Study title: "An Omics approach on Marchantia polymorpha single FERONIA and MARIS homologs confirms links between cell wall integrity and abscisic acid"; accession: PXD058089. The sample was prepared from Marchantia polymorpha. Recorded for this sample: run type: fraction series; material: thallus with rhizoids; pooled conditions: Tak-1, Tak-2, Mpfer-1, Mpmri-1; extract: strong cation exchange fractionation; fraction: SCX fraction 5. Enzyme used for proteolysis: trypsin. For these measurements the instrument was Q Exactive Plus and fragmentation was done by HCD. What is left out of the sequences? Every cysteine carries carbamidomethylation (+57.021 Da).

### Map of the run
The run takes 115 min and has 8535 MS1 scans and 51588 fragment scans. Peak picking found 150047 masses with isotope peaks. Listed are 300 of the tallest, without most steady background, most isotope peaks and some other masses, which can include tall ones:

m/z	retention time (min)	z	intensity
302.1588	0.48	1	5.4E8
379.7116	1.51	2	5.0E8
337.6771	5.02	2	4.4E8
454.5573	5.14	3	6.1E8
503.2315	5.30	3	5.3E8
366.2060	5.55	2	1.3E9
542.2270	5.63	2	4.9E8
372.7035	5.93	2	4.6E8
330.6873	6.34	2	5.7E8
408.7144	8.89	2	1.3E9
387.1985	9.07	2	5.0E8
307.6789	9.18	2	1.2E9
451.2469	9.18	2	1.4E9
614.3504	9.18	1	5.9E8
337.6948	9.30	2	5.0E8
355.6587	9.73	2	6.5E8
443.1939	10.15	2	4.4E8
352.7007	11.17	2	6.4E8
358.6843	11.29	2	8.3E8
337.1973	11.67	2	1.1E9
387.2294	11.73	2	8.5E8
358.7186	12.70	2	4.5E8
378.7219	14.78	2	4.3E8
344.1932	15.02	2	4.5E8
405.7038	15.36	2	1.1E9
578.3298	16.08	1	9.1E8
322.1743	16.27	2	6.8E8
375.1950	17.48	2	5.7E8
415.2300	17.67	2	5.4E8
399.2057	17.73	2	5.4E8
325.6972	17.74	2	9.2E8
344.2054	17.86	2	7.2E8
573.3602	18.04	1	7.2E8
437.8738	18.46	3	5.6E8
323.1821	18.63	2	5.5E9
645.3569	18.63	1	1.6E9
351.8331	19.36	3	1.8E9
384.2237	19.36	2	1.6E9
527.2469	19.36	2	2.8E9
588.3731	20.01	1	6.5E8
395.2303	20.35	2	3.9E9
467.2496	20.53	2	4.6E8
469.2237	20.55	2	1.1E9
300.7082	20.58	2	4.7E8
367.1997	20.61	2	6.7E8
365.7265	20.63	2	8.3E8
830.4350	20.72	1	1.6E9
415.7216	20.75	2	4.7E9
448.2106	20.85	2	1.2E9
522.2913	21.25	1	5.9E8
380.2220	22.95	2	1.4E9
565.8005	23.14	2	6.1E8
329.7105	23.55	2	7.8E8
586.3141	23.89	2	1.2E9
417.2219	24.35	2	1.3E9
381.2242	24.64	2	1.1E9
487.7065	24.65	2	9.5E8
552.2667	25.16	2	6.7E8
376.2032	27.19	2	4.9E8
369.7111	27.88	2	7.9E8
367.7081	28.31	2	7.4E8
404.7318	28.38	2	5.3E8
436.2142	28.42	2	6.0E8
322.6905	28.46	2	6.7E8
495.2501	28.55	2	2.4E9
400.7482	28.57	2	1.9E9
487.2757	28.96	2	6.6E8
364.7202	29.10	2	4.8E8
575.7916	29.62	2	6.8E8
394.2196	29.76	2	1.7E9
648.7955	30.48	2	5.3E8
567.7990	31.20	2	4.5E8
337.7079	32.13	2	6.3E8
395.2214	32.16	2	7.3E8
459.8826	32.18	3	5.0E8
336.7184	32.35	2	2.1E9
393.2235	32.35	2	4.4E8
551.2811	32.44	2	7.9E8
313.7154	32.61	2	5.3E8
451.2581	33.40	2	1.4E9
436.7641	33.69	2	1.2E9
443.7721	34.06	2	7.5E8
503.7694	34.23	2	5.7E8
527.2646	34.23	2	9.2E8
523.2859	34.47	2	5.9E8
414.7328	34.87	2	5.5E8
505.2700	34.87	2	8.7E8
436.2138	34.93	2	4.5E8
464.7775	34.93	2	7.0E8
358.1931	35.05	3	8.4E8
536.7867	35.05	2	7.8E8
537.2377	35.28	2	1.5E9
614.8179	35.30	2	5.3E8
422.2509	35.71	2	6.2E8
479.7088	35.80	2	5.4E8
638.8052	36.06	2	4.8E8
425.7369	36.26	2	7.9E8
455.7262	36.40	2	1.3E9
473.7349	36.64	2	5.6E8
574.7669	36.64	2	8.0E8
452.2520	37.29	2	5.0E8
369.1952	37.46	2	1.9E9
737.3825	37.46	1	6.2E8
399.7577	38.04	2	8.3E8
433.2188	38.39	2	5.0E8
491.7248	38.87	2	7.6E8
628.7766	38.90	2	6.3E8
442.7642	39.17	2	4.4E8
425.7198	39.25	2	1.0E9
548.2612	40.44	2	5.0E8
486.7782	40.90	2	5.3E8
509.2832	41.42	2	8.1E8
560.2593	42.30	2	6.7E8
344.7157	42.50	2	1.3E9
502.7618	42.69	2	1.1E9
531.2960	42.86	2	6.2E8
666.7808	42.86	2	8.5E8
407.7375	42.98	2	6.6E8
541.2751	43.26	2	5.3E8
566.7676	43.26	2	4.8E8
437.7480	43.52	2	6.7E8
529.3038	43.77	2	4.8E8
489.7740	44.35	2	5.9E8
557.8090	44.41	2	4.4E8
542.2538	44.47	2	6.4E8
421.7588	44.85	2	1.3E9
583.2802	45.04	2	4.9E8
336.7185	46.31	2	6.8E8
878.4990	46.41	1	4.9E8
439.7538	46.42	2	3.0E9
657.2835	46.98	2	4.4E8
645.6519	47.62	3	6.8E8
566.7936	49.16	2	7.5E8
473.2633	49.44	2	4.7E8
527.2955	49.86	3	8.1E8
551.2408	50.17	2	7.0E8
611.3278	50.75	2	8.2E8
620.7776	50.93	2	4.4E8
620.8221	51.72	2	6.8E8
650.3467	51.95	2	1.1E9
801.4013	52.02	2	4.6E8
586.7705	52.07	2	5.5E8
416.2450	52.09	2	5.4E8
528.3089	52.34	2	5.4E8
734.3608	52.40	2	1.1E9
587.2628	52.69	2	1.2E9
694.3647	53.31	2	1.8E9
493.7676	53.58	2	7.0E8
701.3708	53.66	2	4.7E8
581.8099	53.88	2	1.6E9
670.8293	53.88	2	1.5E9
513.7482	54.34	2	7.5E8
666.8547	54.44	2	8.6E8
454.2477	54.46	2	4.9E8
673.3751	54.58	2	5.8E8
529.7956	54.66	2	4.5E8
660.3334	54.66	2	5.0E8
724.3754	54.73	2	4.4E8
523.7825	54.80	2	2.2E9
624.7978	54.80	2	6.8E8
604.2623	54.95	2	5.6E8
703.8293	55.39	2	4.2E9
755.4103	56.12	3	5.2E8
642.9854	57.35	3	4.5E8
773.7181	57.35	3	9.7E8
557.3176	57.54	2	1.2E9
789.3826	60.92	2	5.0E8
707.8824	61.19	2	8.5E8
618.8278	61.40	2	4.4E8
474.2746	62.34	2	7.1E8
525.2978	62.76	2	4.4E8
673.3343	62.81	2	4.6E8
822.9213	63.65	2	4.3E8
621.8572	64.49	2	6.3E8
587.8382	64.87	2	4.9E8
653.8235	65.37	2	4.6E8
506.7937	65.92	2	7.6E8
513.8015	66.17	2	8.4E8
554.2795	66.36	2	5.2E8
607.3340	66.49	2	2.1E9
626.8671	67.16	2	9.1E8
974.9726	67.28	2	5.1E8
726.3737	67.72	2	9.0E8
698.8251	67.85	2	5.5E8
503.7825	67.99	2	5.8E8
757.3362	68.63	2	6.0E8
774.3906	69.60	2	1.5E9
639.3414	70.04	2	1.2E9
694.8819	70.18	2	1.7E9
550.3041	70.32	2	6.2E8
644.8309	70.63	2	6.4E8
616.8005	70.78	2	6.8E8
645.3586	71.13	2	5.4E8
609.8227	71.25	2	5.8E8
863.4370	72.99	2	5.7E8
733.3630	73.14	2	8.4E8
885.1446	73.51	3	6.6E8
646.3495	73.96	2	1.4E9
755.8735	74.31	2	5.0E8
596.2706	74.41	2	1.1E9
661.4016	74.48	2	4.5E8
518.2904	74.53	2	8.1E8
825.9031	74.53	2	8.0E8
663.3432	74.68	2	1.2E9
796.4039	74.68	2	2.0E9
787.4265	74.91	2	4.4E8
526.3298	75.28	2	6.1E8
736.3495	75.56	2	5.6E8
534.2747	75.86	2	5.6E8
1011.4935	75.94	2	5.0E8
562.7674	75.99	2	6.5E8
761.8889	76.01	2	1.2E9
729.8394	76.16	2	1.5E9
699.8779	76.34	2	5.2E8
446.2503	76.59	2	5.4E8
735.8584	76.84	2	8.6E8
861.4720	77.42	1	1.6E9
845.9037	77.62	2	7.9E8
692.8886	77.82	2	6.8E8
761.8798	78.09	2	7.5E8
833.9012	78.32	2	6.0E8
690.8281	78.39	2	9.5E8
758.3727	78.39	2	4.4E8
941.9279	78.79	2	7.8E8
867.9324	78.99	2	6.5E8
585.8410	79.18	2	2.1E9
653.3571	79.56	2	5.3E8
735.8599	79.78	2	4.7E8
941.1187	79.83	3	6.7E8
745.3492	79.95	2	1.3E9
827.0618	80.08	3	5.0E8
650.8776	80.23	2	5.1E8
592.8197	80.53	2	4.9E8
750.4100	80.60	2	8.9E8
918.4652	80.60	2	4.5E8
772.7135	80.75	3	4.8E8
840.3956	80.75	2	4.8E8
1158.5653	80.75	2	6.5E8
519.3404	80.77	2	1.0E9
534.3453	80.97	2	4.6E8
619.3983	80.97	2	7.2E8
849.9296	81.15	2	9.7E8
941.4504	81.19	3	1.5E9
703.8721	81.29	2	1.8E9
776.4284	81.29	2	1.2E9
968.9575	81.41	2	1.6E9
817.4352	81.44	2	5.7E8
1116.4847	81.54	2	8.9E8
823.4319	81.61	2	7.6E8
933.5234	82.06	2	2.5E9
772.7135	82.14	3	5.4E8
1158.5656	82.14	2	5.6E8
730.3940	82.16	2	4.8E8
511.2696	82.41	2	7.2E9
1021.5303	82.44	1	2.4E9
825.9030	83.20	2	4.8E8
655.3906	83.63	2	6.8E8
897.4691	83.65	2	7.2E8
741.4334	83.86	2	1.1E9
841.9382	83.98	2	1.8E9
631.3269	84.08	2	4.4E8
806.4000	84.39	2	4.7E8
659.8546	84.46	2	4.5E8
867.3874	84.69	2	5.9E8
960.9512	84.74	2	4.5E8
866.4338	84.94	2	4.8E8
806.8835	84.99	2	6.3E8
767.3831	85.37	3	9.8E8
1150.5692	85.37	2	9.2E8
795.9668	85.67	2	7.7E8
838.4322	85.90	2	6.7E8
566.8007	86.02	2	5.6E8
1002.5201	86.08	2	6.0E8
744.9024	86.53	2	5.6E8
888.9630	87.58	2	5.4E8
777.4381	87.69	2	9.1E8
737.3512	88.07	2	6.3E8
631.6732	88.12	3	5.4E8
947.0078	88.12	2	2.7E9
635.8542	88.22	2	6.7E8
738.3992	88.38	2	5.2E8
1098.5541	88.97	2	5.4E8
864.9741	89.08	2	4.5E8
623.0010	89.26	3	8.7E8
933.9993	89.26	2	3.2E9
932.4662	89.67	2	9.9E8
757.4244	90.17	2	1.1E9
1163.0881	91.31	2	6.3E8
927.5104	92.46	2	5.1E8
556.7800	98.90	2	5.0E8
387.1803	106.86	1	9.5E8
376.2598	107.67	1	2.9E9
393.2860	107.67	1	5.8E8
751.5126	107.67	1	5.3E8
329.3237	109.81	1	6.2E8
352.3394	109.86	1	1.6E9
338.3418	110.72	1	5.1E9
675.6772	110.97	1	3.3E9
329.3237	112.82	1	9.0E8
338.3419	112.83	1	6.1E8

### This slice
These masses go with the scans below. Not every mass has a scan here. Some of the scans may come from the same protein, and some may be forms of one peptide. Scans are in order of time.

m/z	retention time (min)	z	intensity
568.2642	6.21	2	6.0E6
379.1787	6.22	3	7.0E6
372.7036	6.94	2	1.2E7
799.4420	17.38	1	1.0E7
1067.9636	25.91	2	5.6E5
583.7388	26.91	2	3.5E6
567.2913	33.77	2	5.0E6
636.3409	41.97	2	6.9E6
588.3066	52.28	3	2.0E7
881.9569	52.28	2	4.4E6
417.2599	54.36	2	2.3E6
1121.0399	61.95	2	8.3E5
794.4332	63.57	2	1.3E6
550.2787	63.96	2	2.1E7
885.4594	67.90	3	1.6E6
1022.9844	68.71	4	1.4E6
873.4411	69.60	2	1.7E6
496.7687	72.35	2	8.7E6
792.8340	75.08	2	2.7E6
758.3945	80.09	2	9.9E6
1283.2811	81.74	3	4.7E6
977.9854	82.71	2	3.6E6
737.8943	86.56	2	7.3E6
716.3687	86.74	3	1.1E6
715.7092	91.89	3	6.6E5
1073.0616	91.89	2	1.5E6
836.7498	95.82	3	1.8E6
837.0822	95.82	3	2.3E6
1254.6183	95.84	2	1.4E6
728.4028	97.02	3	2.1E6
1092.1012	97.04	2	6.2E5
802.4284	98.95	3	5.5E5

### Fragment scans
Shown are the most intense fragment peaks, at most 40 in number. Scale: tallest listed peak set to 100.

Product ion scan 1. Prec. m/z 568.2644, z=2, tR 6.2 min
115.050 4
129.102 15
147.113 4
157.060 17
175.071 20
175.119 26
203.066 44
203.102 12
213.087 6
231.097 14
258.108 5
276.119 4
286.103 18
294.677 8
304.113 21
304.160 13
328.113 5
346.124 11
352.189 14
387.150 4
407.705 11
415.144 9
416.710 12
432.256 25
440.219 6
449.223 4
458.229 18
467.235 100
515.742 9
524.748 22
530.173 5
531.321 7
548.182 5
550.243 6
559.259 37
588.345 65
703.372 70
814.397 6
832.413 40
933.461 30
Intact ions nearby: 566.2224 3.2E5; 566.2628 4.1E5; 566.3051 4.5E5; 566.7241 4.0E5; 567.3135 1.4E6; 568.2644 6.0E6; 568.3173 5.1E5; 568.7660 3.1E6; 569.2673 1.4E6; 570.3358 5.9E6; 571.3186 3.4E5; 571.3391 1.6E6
Possible sequences:
#1 SDTEDGVKER (high)
Protein: Uncharacterized protein (AXG93_163s1270, A0A176VCA7)
Peaks accounted for:
y1	175.119
y2	304.160
y3	432.256
y4	531.321
y5	588.345
y5 2+	294.677
y6	703.372
y6 2+	352.189
y7	832.413
y7 2+	416.710
y8	933.461
y8 2+	467.235
y9 2+	524.748
b2	203.066
b3	304.113
b5	548.182
y7-H2O	814.397
y7-H2O 2+	407.705
y8-H2O 2+	458.229
y9-H2O 2+	515.742
b3-H2O	286.103
b4-H2O	415.144
b5-H2O	530.173
a2	175.071
a3	276.119
p-H2O 2+	559.259
int. TE-CO	203.102
int. TE-H2O	213.087
int. TE	231.097
int. DTE-H2O	328.113
int. DTE	346.124

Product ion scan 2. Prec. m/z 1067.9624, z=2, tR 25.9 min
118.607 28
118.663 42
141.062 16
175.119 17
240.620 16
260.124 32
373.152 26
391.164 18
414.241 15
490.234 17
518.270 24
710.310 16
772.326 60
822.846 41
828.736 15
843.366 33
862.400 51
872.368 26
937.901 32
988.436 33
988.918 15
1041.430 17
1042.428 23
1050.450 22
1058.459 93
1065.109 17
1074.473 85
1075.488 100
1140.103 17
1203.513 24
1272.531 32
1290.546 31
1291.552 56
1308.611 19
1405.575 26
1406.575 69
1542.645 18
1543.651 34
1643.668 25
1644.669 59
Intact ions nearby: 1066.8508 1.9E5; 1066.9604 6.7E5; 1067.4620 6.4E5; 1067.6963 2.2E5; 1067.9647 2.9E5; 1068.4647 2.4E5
Possible sequences:
#1 SATMVTHDSEPDQSEQSQR selected as M+2 (high)
Protein: Uncharacterized protein (AXG93_163s1270, A0A176VCA7)
Peaks accounted for:
y1	175.119
y4	518.270
y7	862.400
y9	1074.473
y10	1203.513
y11	1290.546
y12	1405.575
y13	1542.645
y14	1643.668
b3	260.124
b4	391.164
b5	490.234
b8	843.366
b16 2+	872.368
y11-H2O	1272.531
b4-H2O	373.152
b10-H2O	1041.430
p-NH3 2+	1058.459
b10-H2O isotope	1042.428
y11 isotope	1291.552
y12 isotope	1406.575
y13 isotope	1543.651
y14 isotope	1644.669

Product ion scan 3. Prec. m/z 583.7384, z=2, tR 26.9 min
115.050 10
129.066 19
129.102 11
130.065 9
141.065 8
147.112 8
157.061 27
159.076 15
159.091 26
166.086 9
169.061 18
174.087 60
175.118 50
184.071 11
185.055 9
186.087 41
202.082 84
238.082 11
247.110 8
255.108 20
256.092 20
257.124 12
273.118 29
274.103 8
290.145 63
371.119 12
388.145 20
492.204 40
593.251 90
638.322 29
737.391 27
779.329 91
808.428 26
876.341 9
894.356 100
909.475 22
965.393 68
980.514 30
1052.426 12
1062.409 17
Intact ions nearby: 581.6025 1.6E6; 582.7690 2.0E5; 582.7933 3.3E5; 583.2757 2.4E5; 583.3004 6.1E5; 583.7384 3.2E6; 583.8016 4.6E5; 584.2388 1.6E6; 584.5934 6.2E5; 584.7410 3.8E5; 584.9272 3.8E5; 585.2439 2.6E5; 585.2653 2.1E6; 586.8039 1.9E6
Possible sequences:
#1 NSADWTSDDR (high)
Protein: Lipoxygenase (AXG93_4776s1460, A0A176VTP0)
Peaks accounted for:
y1	175.118
y2	290.145
y4	492.204
y5	593.251
y6	779.329
y7	894.356
y8	965.393
y9	1052.426
b2	202.082
b3	273.118
b4	388.145
y7-H2O	876.341
b2-H2O	184.071
b2-NH3	185.055
b3-H2O	255.108
b3-NH3	256.092
b4-NH3	371.119
a2	174.087
int. SA-H2O	141.065
int. SA	159.076
int. SAD	274.103
imm. W	159.091
Another precursor seems to contribute: GQATAVYQTAR, charge 2, m/z 583.30; its peaks: b2 186.087, b3 257.124, y5 638.322, y6 737.391, y7 808.428, y8 909.475, y9 980.514

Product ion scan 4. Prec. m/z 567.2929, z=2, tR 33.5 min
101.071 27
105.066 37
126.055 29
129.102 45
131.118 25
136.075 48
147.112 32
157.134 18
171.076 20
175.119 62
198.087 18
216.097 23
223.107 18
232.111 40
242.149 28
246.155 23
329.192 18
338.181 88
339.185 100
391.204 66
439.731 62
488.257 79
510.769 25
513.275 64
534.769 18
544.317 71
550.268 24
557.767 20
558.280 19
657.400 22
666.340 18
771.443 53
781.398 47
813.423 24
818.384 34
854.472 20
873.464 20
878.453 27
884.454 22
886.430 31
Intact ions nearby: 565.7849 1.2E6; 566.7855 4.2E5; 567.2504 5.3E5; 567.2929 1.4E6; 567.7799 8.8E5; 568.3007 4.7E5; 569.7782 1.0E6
Possible sequences:
#1 NTM[Oxidation]NINAIAR (high)
Protein: Lipoxygenase (AXG93_4776s1460, A0A176VTP0)
Peaks accounted for:
y1	175.119
y2	246.155
y5	544.317
y6	657.400
y7	771.443
b2	216.097
b2-H2O	198.087
p-H2O 2+	558.280

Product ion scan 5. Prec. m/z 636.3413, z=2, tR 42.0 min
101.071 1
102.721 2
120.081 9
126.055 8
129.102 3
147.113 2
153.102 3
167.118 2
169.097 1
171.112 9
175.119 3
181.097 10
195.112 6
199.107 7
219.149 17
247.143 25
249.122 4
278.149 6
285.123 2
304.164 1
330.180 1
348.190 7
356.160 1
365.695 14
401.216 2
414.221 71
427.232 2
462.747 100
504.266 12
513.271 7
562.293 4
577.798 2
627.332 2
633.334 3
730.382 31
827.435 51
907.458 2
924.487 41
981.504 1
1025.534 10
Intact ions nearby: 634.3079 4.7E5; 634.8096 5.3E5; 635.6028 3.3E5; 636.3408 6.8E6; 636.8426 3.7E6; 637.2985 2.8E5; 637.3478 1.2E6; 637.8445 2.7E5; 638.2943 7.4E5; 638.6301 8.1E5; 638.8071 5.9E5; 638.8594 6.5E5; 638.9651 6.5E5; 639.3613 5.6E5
Possible sequences:
#1 VFTPPPASATQR (high)
Protein: Lipoxygenase (AXG93_4776s1460, A0A176VTP0)
Peaks accounted for:
y1	175.119
y5	562.293
y6	633.334
y7	730.382
y7 2+	365.695
y8	827.435
y8 2+	414.221
y9	924.487
y9 2+	462.747
y10	1025.534
y10 2+	513.271
b2	247.143
b3	348.190
y9-NH3	907.458
y10-H2O 2+	504.266
y11-H2O 2+	577.798
b3-H2O	330.180
b4-H2O	427.232
a2	219.149
p-H2O 2+	627.332
int. PP-CO	167.118
int. PA	169.097
int. TP-CO	171.112
int. TP-H2O	181.097
int. PP	195.112
int. TP	199.107
int. FT	249.122
imm. Q	101.071
imm. F	120.081

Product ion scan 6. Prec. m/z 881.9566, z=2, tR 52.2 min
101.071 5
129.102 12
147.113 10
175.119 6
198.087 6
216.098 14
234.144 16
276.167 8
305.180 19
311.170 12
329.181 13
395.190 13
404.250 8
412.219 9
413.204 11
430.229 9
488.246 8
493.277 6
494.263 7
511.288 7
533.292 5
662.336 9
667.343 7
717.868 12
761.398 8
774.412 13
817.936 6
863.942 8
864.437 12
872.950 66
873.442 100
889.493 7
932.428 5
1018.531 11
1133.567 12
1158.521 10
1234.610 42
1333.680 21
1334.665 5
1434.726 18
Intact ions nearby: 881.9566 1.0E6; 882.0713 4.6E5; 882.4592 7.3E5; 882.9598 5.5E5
Possible sequences:
#1 QSLTVTDEKVEEVASK (high)
Protein: Uncharacterized protein (AXG93_163s1270, A0A176VCA7)
Peaks accounted for:
y1	147.113
y2	234.144
y3	305.180
y4	404.250
y5	533.292
y6	662.336
y7	761.398
y8	889.493
y9	1018.531
y10	1133.567
y11	1234.610
y12	1333.680
y12 2+	667.343
y13	1434.726
y13 2+	717.868
y14 2+	774.412
y15 2+	817.936
b2	216.098
b3	329.181
b4	430.229
y1-H2O	129.102
b2-H2O	198.087
b3-H2O	311.170
b4-H2O	412.219
b4-NH3	413.204
b5-H2O	511.288
a1	101.071
p-H2O 2+	872.950
p-NH3 2+	873.442

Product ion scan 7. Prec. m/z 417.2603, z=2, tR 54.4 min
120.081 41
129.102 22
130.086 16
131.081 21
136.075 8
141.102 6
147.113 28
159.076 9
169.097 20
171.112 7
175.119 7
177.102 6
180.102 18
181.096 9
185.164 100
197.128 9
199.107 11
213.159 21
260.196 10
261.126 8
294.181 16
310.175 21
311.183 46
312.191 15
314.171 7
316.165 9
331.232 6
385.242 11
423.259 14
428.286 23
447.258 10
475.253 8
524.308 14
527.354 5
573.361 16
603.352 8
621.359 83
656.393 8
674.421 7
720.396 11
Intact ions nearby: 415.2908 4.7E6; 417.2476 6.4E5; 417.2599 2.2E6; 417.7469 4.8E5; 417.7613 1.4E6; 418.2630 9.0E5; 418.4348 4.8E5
Possible sequences:
#1 VLPTLYK (high)
Protein: Uncharacterized protein (AXG93_163s1270, A0A176VCA7)
Peaks accounted for:
y1	147.113
y2	310.175
y3	423.259
y4	524.308
y5	621.359
y5 2+	311.183
b2	213.159
y1-H2O	129.102
y1-NH3	130.086
y5-H2O	603.352
a2	185.164
int. PT-CO	171.112
int. PT-H2O	181.096
int. PT	199.107
int. LPT-H2O	294.181
int. LPT	312.191
int. PTLY	475.253
imm. Y	136.075

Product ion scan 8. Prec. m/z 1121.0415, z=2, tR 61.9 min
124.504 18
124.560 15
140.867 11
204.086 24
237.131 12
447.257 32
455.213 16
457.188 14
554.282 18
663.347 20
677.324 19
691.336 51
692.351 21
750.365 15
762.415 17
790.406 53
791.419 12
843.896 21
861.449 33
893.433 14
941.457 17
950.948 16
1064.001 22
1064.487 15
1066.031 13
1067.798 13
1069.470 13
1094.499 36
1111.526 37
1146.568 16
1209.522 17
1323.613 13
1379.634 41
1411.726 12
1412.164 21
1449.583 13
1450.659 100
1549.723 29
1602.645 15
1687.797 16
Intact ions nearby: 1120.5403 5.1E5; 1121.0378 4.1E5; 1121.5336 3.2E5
Possible sequences:
#1 LPEDVHVAGIDSQETSDSGGVK selected as M+1 (high)
Protein: Uncharacterized protein (AXG93_163s1270, A0A176VCA7)
Peaks accounted for:
y5	447.257
y8	750.365
y11	1094.499
y12	1209.522
y14	1379.634
y15	1450.659
y16	1549.723
y17 2+	843.896
y18 2+	893.433
y19 2+	950.948
y21 2+	1064.001
b4	455.213
b5	554.282
b6	691.336
b7	790.406
b8	861.449
b11	1146.568
a6	663.347
a7	762.415
p-H2O 2+	1111.526
int. PEDVHV	677.324

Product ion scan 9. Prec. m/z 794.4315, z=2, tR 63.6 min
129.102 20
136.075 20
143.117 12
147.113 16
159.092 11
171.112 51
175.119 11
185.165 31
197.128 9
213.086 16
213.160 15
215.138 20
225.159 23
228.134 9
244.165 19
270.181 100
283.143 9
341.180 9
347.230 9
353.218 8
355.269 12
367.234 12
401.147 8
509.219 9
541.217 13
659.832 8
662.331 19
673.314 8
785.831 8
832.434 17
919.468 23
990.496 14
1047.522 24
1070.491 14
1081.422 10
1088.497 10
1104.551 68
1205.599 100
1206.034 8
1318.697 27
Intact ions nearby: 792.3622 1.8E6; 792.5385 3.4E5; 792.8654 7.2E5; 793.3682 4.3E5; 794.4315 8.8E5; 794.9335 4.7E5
Possible sequences:
#1 VAVITGGASGIGEETVK (high)
Protein: Uncharacterized protein (AXG93_2490s1030, A0A176W7E7)
Peaks accounted for:
y1	147.113
y3	347.230
y6	662.331
y8	832.434
y9	919.468
y10	990.496
y11	1047.522
y12	1104.551
y13	1205.599
y14	1318.697
b2	171.112
b3	270.181
y1-H2O	129.102
a2	143.117
int. VI-CO	185.165
int. IT-H2O	197.128
int. VI	213.160
int. IT	215.138
int. GIG	228.134

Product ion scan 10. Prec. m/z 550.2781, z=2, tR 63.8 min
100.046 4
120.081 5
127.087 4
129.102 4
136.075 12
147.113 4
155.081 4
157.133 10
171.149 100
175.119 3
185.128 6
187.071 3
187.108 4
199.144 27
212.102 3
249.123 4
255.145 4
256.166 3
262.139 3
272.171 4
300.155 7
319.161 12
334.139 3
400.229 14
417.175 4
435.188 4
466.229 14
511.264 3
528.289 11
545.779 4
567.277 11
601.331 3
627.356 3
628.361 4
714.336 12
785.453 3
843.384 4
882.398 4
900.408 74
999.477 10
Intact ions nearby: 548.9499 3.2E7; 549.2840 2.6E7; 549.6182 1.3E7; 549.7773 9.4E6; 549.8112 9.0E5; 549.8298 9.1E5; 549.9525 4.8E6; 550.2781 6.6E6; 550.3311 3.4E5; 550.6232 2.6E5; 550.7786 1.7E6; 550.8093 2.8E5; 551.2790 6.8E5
Possible sequences: unassigned
Some peaks fit a peptide that may have been co-isolated: VVGEFTFGDK, charge 2, m/z 549.78; its peaks: y1 147.113, b2 199.144, b3 256.166, y2 262.139, y3 319.161, y4 466.229, y5 567.277, y7 843.384, y8 900.408, y9 999.477

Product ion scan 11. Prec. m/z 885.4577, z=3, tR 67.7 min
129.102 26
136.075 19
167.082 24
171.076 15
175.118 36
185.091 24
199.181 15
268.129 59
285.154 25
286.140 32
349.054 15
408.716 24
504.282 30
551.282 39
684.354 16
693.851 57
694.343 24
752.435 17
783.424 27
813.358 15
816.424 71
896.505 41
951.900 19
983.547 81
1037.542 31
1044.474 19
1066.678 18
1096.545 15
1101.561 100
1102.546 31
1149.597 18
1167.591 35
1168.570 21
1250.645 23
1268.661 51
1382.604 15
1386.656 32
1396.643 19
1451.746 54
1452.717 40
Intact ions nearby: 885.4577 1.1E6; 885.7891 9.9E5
Possible sequences:
#1 KPVEETVLSPSTPSTPSTPGGTPLM[Oxidation]K (fairly high)
Protein: Uncharacterized protein (AXG93_163s1270, A0A176VCA7)
Peaks accounted for:
y4	504.282
y8	816.424
y8 2+	408.716
y11	1101.561
y11 2+	551.282
y14 2+	693.851
b6	684.354
b7	783.424
b8	896.505
b9	983.547
b12	1268.661
y1-H2O	129.102
b11-H2O	1149.597
b12-H2O	1250.645
int. SP-H2O	167.082
int. SP	185.091
int. PST-H2O	268.129
int. PST	286.140

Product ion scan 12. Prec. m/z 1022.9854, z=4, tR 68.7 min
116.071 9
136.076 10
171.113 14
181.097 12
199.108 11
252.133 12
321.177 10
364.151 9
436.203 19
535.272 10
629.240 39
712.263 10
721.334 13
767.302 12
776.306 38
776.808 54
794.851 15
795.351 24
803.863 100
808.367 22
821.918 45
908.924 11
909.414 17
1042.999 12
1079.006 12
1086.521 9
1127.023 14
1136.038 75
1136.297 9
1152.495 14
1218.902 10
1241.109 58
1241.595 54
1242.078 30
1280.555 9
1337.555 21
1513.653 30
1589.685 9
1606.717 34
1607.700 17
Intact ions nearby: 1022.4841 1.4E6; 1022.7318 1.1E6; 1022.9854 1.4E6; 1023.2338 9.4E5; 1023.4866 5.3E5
Possible sequences:
#1 AEEEKVSDVVSQNKVPESEADPLPTAGQENTSGEVDSSK selected as M+2 (fairly high)
Protein: Uncharacterized protein (AXG93_163s1270, A0A176VCA7)
Peaks accounted for:
y3	321.177
y4	436.203
y5	535.272
y7	721.334
y8	808.367
y9	909.414
y11	1152.495
y12	1280.555
y16	1606.717
y16 2+	803.863
y18 2+	908.924
b10	1086.521
b15 2+	821.918
b19 2+	1042.999
b21 2+	1136.038
b23 2+	1241.109
y16-NH3	1589.685
y16-H2O 2+	794.851
y16-NH3 2+	795.351
b21-H2O 2+	1127.023
int. PT-CO	171.113
int. PT-H2O	181.097
int. PT	199.108
int. PESEAD	629.240

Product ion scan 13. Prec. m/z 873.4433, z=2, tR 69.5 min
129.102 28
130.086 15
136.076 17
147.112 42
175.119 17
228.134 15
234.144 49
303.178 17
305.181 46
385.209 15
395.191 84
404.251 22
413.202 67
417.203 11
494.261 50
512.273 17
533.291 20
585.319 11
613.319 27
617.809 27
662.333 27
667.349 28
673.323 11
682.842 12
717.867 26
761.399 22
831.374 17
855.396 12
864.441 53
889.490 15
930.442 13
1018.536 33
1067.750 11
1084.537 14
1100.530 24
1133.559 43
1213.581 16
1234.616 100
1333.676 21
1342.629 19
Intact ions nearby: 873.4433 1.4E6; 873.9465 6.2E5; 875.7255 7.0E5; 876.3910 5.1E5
Against scan 6, this peptide measures about 17.03 Da lighter. Recurring here: scan 6's y7, y8, y9, y10, y11, y12, y12 2+ and y13 2+. Moved by the same mass: that scan's b4 to 413.202.
Possible sequences:
#1 [Gln->pyro-Glu]-QSLTVTDEKVEEVASK (high)
Protein: Uncharacterized protein (AXG93_163s1270, A0A176VCA7)
Peaks accounted for:
y1	147.112
y2	234.144
y3	305.181
y4	404.251
y5	533.291
y6	662.333
y7	761.399
y8	889.490
y9	1018.536
y10	1133.559
y11	1234.616
y11 2+	617.809
y12	1333.676
y12 2+	667.349
y13 2+	717.867
b4	413.202
b5	512.273
b6	613.319
b10	1084.537
b11	1213.581
b12	1342.629
y1-H2O	129.102
y1-NH3	130.086
b4-H2O	395.191
b5-H2O	494.261
a4	385.209
a6	585.319
p-H2O 2+	864.441

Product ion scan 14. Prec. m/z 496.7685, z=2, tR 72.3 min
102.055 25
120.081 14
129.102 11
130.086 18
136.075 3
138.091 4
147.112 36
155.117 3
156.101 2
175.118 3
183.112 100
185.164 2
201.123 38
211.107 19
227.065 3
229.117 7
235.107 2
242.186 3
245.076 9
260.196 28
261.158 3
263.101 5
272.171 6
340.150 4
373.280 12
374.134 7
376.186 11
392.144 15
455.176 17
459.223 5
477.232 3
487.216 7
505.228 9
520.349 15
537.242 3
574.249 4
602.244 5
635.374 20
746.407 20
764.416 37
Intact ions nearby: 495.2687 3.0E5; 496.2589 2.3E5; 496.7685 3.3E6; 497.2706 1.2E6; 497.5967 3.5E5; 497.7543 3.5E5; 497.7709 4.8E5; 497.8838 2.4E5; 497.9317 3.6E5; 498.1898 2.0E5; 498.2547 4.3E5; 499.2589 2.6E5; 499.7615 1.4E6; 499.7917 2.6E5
Possible sequences:
#1 EVEDFLIK (high)
Protein: Uncharacterized protein (AXG93_163s1270, A0A176VCA7)
Peaks accounted for:
y1	147.112
y2	260.196
y3	373.280
y4	520.349
y5	635.374
y6	764.416
b2	229.117
y1-H2O	129.102
y1-NH3	130.086
y2-H2O	242.186
y6-H2O	746.407
b2-H2O	211.107
b3-H2O	340.150
b4-H2O	455.176
b5-H2O	602.244
a1	102.055
a2	201.123
int. ED-H2O	227.065
int. DF-CO	235.107
int. ED	245.076
int. FL	261.158
int. DF	263.101
int. EDF-H2O	374.134
int. DFL	376.186
int. EDF	392.144
int. EDFL	505.228
imm. F	120.081

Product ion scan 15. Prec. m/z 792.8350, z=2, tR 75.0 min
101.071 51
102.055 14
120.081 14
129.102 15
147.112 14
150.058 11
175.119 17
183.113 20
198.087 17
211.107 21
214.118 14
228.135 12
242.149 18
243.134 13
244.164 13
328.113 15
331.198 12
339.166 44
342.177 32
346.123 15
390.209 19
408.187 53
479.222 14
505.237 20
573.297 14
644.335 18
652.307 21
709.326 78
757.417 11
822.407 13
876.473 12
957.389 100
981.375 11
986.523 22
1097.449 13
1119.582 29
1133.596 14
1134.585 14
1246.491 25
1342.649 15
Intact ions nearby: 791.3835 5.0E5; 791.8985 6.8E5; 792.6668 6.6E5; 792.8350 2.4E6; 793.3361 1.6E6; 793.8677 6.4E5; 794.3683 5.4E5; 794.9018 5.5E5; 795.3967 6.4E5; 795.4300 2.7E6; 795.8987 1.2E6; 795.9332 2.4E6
Possible sequences: no confident match

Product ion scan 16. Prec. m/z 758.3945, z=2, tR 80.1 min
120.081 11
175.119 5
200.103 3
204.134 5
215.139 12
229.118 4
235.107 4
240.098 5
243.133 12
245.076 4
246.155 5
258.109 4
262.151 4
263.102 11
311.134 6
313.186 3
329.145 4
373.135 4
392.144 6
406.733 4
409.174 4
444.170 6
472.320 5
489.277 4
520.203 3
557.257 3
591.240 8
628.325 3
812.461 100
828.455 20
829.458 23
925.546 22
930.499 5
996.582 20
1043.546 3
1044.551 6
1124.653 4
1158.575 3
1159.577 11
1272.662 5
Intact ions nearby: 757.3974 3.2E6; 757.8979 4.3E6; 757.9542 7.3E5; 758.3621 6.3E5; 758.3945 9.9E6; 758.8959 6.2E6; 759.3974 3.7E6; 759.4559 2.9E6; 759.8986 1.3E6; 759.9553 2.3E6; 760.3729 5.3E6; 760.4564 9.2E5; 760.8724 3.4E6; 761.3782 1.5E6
Possible sequences:
#1 FDEQALPQDLIAR (high)
Protein: Lipoxygenase (AXG93_4776s1460, A0A176VTP0)
Peaks accounted for:
y1	175.119
y2	246.155
y4	472.320
y7	812.461
y7 2+	406.733
y8	925.546
y9	996.582
b2	263.102
b3	392.144
b4	520.203
b5	591.240
a2	235.107
int. QA	200.103
int. DL	229.118
int. EQ-H2O	240.098
int. DE	245.076
int. EQ	258.109
int. EQA-H2O	311.134
int. QAL	313.186
int. EQA	329.145
int. DEQ	373.135
int. DEQA	444.170
imm. F	120.081

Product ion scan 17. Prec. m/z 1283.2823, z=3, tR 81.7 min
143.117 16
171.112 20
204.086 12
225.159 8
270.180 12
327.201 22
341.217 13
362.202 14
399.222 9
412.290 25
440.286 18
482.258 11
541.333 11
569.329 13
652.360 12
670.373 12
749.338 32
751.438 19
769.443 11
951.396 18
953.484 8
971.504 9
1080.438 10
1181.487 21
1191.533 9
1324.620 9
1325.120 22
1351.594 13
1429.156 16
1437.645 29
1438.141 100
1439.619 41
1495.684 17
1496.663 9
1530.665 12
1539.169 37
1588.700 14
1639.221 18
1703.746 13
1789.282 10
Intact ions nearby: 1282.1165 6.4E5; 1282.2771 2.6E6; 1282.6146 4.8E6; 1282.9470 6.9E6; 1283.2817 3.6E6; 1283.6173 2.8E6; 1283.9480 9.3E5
Possible sequences:
#1 GLVGLETVSDPEGPLSEKDQN[Deamidated]QISGLTESDGNSEGSAK selected as M+2 (low)
#2 GLVGLETVSDPEGPLSEKDQNQ[Deamidated]ISGLTESDGNSEGSAK selected as M+2 (very low)
#3 GLVGLETVSDPEGPLSEKDQ[Deamidated]NQISGLTESDGNSEGSAK selected as M+2 (very low)
Protein: Uncharacterized protein (AXG93_163s1270, A0A176VCA7)
Fragments explained for the first candidate:
y4	362.202
y8	749.338
y10	951.396
y11	1080.438
y12	1181.487
y14	1351.594
y23 2+	1191.533
y26 2+	1325.120
y28 2+	1438.141
y29 2+	1495.684
y30 2+	1539.169
y31 2+	1588.700
y32 2+	1639.221
y33 2+	1703.746
b2	171.112
b3	270.180
b4	327.201
b5	440.286
b6	569.329
b7	670.373
b8	769.443
b10	971.504
y28-H2O 2+	1429.156
y30-NH3 2+	1530.665
b7-H2O	652.360
b8-H2O	751.438
b10-H2O	953.484
a2	143.117
a5	412.290
a6	541.333
int. VGLE	399.222

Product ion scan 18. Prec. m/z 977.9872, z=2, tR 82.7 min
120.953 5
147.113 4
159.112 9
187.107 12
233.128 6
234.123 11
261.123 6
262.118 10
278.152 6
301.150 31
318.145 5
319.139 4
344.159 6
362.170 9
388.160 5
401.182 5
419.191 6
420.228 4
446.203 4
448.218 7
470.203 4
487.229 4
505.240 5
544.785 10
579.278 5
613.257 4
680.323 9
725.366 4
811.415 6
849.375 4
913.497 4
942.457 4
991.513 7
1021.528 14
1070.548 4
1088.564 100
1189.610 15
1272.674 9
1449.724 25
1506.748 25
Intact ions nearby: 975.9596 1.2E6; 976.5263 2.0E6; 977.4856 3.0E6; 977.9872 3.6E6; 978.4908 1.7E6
Possible sequences:
#1 SVNFGPYTPPTITTAEMK selected as M+1 (high)
Protein: Uncharacterized protein (AXG93_163s1270, A0A176VCA7)
Peaks accounted for:
y1	147.113
y2	278.152
y5	579.278
y6	680.323
y9	991.513
y10	1088.564
y10 2+	544.785
y11	1189.610
y13	1449.724
y13 2+	725.366
y14	1506.748
b2	187.107
b3	301.150
b4	448.218
b5	505.240
y2-NH3	261.123
y10-H2O	1070.548
b5-H2O	487.229
b8-NH3	849.375
a2	159.112
int. NF-CO	234.123
int. NF	262.118
int. GPY	318.145
int. NFG	319.139
int. PYT-H2O	344.159
int. PYT	362.170
int. GPYT	419.191

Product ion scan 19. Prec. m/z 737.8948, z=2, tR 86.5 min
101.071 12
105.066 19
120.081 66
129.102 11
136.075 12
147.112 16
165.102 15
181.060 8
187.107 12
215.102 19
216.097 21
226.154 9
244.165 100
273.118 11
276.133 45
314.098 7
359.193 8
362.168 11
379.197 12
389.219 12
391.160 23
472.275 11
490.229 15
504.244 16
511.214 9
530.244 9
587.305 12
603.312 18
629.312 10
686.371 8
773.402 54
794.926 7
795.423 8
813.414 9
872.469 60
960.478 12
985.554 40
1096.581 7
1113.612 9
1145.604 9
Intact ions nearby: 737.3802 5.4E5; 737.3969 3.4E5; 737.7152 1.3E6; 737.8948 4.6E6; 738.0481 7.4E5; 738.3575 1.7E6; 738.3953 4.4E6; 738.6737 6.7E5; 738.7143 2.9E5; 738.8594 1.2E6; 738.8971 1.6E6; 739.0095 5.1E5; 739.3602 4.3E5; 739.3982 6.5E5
Possible sequences:
#1 VDFQLVSVDLDPK (high)
Protein: Lipoxygenase (AXG93_4776s1460, A0A176VTP0)
Peaks accounted for:
y1	147.112
y2	244.165
y3	359.193
y4	472.275
y5	587.305
y6	686.371
y7	773.402
y8	872.469
y9	985.554
y10	1113.612
b2	215.102
b3	362.168
b4	490.229
b5	603.312
y1-H2O	129.102
y2-H2O	226.154
y10-NH3	1096.581
a2	187.107
int. FQ	276.133
int. FQL	389.219
int. DFQ	391.160
int. DFQL	504.244
imm. Q	101.071
imm. F	120.081

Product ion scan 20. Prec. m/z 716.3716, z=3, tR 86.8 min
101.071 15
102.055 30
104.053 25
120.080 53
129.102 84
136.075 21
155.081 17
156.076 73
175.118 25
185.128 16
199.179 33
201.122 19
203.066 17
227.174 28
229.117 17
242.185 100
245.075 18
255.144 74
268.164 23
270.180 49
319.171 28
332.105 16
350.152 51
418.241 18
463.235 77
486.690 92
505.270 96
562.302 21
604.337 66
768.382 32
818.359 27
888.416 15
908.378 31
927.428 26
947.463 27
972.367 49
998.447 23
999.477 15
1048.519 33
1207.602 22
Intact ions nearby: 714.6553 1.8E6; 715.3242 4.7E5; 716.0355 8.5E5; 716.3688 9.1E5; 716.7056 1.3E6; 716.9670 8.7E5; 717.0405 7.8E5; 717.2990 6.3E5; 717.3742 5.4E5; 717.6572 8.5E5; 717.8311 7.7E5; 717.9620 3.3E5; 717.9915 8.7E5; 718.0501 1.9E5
Possible sequences:
#1 LSSPLESDGLVSDELVSVSGR selected as M+1 (fairly high)
Protein: Uncharacterized protein (AXG93_163s1270, A0A176VCA7)
Peaks accounted for:
y1	175.118
y3	319.171
y4	418.241
y5	505.270
y6	604.337
y10	1048.519
b2	201.122
imm. E	102.055

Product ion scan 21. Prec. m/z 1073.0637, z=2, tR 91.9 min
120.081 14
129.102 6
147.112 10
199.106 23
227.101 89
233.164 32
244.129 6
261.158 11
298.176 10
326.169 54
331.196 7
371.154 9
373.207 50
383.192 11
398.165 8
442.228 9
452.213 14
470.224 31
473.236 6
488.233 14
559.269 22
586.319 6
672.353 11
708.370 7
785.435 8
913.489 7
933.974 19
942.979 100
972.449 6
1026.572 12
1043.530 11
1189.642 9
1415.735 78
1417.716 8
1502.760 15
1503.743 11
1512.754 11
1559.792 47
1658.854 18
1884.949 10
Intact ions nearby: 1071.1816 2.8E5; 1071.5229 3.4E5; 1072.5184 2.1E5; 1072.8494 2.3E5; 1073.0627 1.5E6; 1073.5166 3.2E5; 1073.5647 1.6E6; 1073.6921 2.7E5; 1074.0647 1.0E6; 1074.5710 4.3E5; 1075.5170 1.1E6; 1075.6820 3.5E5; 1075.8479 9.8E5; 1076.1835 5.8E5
Possible sequences:
#1 FIPEVGSPEYLQLIADPEK (high)
Protein: Lipoxygenase (AXG93_4776s1460, A0A176VTP0)
Peaks accounted for:
y1	147.112
y3	373.207
y4	488.233
y5	559.269
y6	672.353
y7	785.435
y8	913.489
y9	1026.572
y10	1189.642
y12	1415.735
y12 2+	708.370
y13	1502.760
y14	1559.792
y15	1658.854
y17	1884.949
y17 2+	942.979
b2	261.158
b5	586.319
y1-H2O	129.102
y4-H2O	470.224
y17-H2O 2+	933.974
a2	233.164
int. PE-CO	199.106
int. PE	227.101
int. VGS	244.129
int. PEV	326.169
int. GSPE	371.154
int. PEVG	383.192
imm. F	120.081

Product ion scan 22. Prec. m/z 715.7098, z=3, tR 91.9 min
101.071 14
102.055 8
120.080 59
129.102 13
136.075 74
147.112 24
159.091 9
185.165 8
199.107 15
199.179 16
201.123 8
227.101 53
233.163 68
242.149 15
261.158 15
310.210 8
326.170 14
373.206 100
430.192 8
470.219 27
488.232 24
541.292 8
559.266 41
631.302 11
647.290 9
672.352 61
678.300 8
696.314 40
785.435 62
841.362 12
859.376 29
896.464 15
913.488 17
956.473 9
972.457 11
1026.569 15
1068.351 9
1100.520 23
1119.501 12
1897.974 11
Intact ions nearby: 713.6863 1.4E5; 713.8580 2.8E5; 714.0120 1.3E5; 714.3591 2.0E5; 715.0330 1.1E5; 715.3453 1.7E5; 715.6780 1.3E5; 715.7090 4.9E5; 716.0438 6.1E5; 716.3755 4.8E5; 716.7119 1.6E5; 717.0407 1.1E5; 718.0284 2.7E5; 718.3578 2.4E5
The same neutral mass as scan 21, at another charge and at about the same time. Recurring here: scan 21's y1, y3, y4, y5, y6, y7, y8 and y9.
Possible sequences:
#1 FIPEVGSPEYLQLIADPEK (high)
Protein: Lipoxygenase (AXG93_4776s1460, A0A176VTP0)
Peaks accounted for:
y1	147.112
y3	373.206
y4	488.232
y5	559.266
y6	672.352
y7	785.435
y8	913.488
y9	1026.569
b2	261.158
b9	956.473
y1-H2O	129.102
y4-H2O	470.219
y8-NH3	896.464
a2	233.163
int. PE-CO	199.107
int. PE	227.101
int. LQ	242.149
int. PEV	326.170
int. PEYLQ	631.302
imm. Q	101.071
imm. E	102.055
imm. F	120.080
imm. Y	136.075

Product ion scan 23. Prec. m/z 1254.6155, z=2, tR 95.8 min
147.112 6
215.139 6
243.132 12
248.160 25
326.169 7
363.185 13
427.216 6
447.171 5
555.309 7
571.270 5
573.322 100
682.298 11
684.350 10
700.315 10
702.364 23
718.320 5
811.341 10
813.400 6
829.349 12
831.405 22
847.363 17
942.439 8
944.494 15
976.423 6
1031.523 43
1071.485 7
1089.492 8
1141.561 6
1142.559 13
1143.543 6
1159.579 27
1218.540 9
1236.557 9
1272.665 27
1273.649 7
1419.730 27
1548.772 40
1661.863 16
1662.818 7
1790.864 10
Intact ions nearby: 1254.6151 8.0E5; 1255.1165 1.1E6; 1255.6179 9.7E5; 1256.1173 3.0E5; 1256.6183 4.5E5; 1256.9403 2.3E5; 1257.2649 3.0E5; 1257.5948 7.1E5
Possible sequences:
#1 LEGTSTEEIEFLQSLEEPLDTK (high)
Protein: Uncharacterized protein (AXG93_163s1270, A0A176VCA7)
Peaks accounted for:
y1	147.112
y2	248.160
y3	363.185
y5	573.322
y6	702.364
y7	831.405
y8	944.494
y9	1031.523
y10	1159.579
y11	1272.665
y12	1419.730
y13	1548.772
y14	1661.863
b2	243.132
b7	718.320
b8	847.363
b10	1089.492
b11	1236.557
y5-H2O	555.309
y6-H2O	684.350
y7-H2O	813.400
y10-H2O	1141.561
y10-NH3	1142.559
b6-H2O	571.270
b7-H2O	700.315
b8-H2O	829.349
b9-H2O	942.439
b10-H2O	1071.485
b11-H2O	1218.540
a2	215.139
int. PLD	326.169
int. PLDT	427.216
int. STEE	447.171

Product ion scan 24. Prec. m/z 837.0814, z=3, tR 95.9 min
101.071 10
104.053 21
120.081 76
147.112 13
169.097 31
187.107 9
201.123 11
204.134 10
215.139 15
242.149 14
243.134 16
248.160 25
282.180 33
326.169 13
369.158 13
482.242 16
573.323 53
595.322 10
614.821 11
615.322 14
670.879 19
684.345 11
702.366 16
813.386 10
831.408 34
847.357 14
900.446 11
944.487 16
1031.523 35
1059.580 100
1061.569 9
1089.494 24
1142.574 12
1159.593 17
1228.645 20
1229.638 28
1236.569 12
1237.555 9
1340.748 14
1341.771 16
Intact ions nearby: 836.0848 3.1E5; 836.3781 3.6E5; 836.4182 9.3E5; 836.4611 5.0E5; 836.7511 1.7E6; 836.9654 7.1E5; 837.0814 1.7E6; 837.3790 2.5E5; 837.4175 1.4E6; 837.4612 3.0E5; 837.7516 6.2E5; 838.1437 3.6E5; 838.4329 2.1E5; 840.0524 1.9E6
Possible sequences:
#1 LEGTSTEEIEFLQSLEEPLDTK selected as M+1 (high)
Protein: Uncharacterized protein (AXG93_163s1270, A0A176VCA7)
Peaks accounted for:
y1	147.112
y2	248.160
y5	573.323
y6	702.366
y7	831.408
y8	944.487
y9	1031.523
b2	243.134
b10	1089.494
b11	1236.569
a2	215.139
int. SL	201.123
int. LQ	242.149
int. PLD	326.169
imm. Q	101.071
imm. F	120.081

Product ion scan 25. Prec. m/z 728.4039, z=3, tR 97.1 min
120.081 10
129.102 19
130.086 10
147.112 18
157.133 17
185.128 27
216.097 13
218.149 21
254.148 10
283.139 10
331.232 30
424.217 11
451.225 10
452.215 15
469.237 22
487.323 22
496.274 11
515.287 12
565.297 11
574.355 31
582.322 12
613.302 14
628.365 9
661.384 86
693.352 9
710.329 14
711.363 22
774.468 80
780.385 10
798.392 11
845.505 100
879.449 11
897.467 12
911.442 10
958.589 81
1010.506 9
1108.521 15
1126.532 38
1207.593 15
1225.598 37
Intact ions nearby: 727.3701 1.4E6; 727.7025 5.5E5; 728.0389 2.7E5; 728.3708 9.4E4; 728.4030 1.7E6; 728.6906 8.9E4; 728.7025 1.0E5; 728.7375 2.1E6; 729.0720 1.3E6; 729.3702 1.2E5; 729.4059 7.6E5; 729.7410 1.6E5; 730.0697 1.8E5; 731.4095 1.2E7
Possible sequences:
#1 QSPGVLESVGDGVIALSSGVLAK (high)
Protein: Uncharacterized protein (AXG93_163s1270, A0A176VCA7)
Peaks accounted for:
y1	147.112
y2	218.149
y3	331.232
y5	487.323
y6	574.355
y7	661.384
y8	774.468
y9	845.505
y10	958.589
b2	216.097
b5	469.237
b6	582.322
b7	711.363
b8	798.392
b9	897.467
b12	1126.532
b13	1225.598
y1-H2O	129.102
y1-NH3	130.086
b5-H2O	451.225
b5-NH3	452.215
b6-NH3	565.297
b7-H2O	693.352
b8-H2O	780.385
b9-H2O	879.449
b12-H2O	1108.521
b13-H2O	1207.593
int. IA-CO	157.133
int. IA	185.128
int. PGV	254.148
int. PGVLE	496.274

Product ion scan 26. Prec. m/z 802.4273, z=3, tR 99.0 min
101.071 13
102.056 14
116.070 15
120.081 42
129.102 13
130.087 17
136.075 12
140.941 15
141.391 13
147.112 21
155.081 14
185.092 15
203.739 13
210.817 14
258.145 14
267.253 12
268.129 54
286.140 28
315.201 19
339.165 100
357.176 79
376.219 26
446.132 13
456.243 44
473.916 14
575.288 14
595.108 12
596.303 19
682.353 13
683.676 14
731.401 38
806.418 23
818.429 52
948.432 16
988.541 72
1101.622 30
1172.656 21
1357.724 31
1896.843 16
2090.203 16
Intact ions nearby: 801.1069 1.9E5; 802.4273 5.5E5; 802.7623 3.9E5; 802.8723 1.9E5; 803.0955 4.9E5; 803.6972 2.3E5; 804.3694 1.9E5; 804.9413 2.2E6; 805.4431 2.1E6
Possible sequences:
#1 [Acetyl]-AATAVSASTFVGQALGLSGNALTQK (high)
Protein: Chlorophyll a-b binding protein, chloroplastic (AXG93_3698s1160, A0A176VXF1)
Peaks accounted for:
y1	147.112
y3	376.219
y7	731.401
y8	818.429
y10	988.541
y11	1101.622
y12	1172.656
y14	1357.724
b2	185.092
b3	286.140
b4	357.176
b5	456.243
y1-H2O	129.102
y1-NH3	130.087
b3-H2O	268.129
b4-H2O	339.165
b7-H2O	596.303
a3	258.145
imm. Q	101.071
imm. F	120.081

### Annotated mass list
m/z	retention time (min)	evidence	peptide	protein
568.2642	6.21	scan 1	SDTEDGVKER	Uncharacterized protein (A0A176VCA7)
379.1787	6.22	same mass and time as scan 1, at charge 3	SDTEDGVKER	Uncharacterized protein (A0A176VCA7)
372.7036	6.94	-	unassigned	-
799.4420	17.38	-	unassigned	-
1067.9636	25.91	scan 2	SATMVTHDSEPDQSEQSQR selected as M+2	Uncharacterized protein (A0A176VCA7)
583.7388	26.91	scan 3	NSADWTSDDR	Lipoxygenase (A0A176VTP0)
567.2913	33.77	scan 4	NTM[Oxidation]NINAIAR	Lipoxygenase (A0A176VTP0)
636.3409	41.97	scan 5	VFTPPPASATQR	Lipoxygenase (A0A176VTP0)
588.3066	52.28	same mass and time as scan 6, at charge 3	QSLTVTDEKVEEVASK	Uncharacterized protein (A0A176VCA7)
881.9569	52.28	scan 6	QSLTVTDEKVEEVASK	Uncharacterized protein (A0A176VCA7)
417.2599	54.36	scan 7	VLPTLYK	Uncharacterized protein (A0A176VCA7)
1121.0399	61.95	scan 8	LPEDVHVAGIDSQETSDSGGVK selected as M+1	Uncharacterized protein (A0A176VCA7)
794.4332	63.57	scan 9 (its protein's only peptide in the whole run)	VAVITGGASGIGEETVK	Uncharacterized protein (A0A176W7E7) (rests on one peptide)
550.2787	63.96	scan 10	unassigned	-
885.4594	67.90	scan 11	KPVEETVLSPSTPSTPSTPGGTPLM[Oxidation]K	Uncharacterized protein (A0A176VCA7)
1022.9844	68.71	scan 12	AEEEKVSDVVSQNKVPESEADPLPTAGQENTSGEVDSSK selected as M+2	Uncharacterized protein (A0A176VCA7)
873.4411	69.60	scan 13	[Gln->pyro-Glu]-QSLTVTDEKVEEVASK	Uncharacterized protein (A0A176VCA7)
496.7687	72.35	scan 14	EVEDFLIK	Uncharacterized protein (A0A176VCA7)
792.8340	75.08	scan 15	unassigned	-
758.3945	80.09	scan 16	FDEQALPQDLIAR	Lipoxygenase (A0A176VTP0)
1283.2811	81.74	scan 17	GLVGLETVSDPEGPLSEKDQN[Deamidated]QISGLTESDGNSEGSAK selected as M+2 (uncertain)	Uncharacterized protein (A0A176VCA7)
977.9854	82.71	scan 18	SVNFGPYTPPTITTAEMK selected as M+1	Uncharacterized protein (A0A176VCA7)
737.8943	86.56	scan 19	VDFQLVSVDLDPK	Lipoxygenase (A0A176VTP0)
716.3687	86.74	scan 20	LSSPLESDGLVSDELVSVSGR selected as M+1	Uncharacterized protein (A0A176VCA7)
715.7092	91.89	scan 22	FIPEVGSPEYLQLIADPEK	Lipoxygenase (A0A176VTP0)
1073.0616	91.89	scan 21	FIPEVGSPEYLQLIADPEK	Lipoxygenase (A0A176VTP0)
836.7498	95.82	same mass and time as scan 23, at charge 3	LEGTSTEEIEFLQSLEEPLDTK	Uncharacterized protein (A0A176VCA7)
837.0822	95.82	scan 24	LEGTSTEEIEFLQSLEEPLDTK selected as M+1	Uncharacterized protein (A0A176VCA7)
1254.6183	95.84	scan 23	LEGTSTEEIEFLQSLEEPLDTK	Uncharacterized protein (A0A176VCA7)
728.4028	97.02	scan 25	QSPGVLESVGDGVIALSSGVLAK	Uncharacterized protein (A0A176VCA7)
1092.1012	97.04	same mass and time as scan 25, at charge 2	QSPGVLESVGDGVIALSSGVLAK	Uncharacterized protein (A0A176VCA7)
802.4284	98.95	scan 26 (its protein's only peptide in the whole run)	[Acetyl]-AATAVSASTFVGQALGLSGNALTQK	Chlorophyll a-b binding protein, chloroplastic (A0A176VXF1) (rests on one peptide)

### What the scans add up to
- Scans 1, 2, 6, 7, 8, 11, 12, 13, 14, 17, 18, 20, 23, 24 and 25: 13 peptides of Uncharacterized protein (AXG93_163s1270, A0A176VCA7). These scans cover residues 56-63, 129-169, 200-259, 378-399, 438-460, 594-631, 746-761, 959-965, 1062-1071, 1085-1110 and 1303-1320 of its 1384 residues.
- Scans 3, 4, 5, 16, 19, 21 and 22: 6 peptides of Lipoxygenase (AXG93_4776s1460, A0A176VTP0). These scans cover residues 150-162, 591-602, 661-670, 704-716, 844-862 and 898-907 of its 968 residues.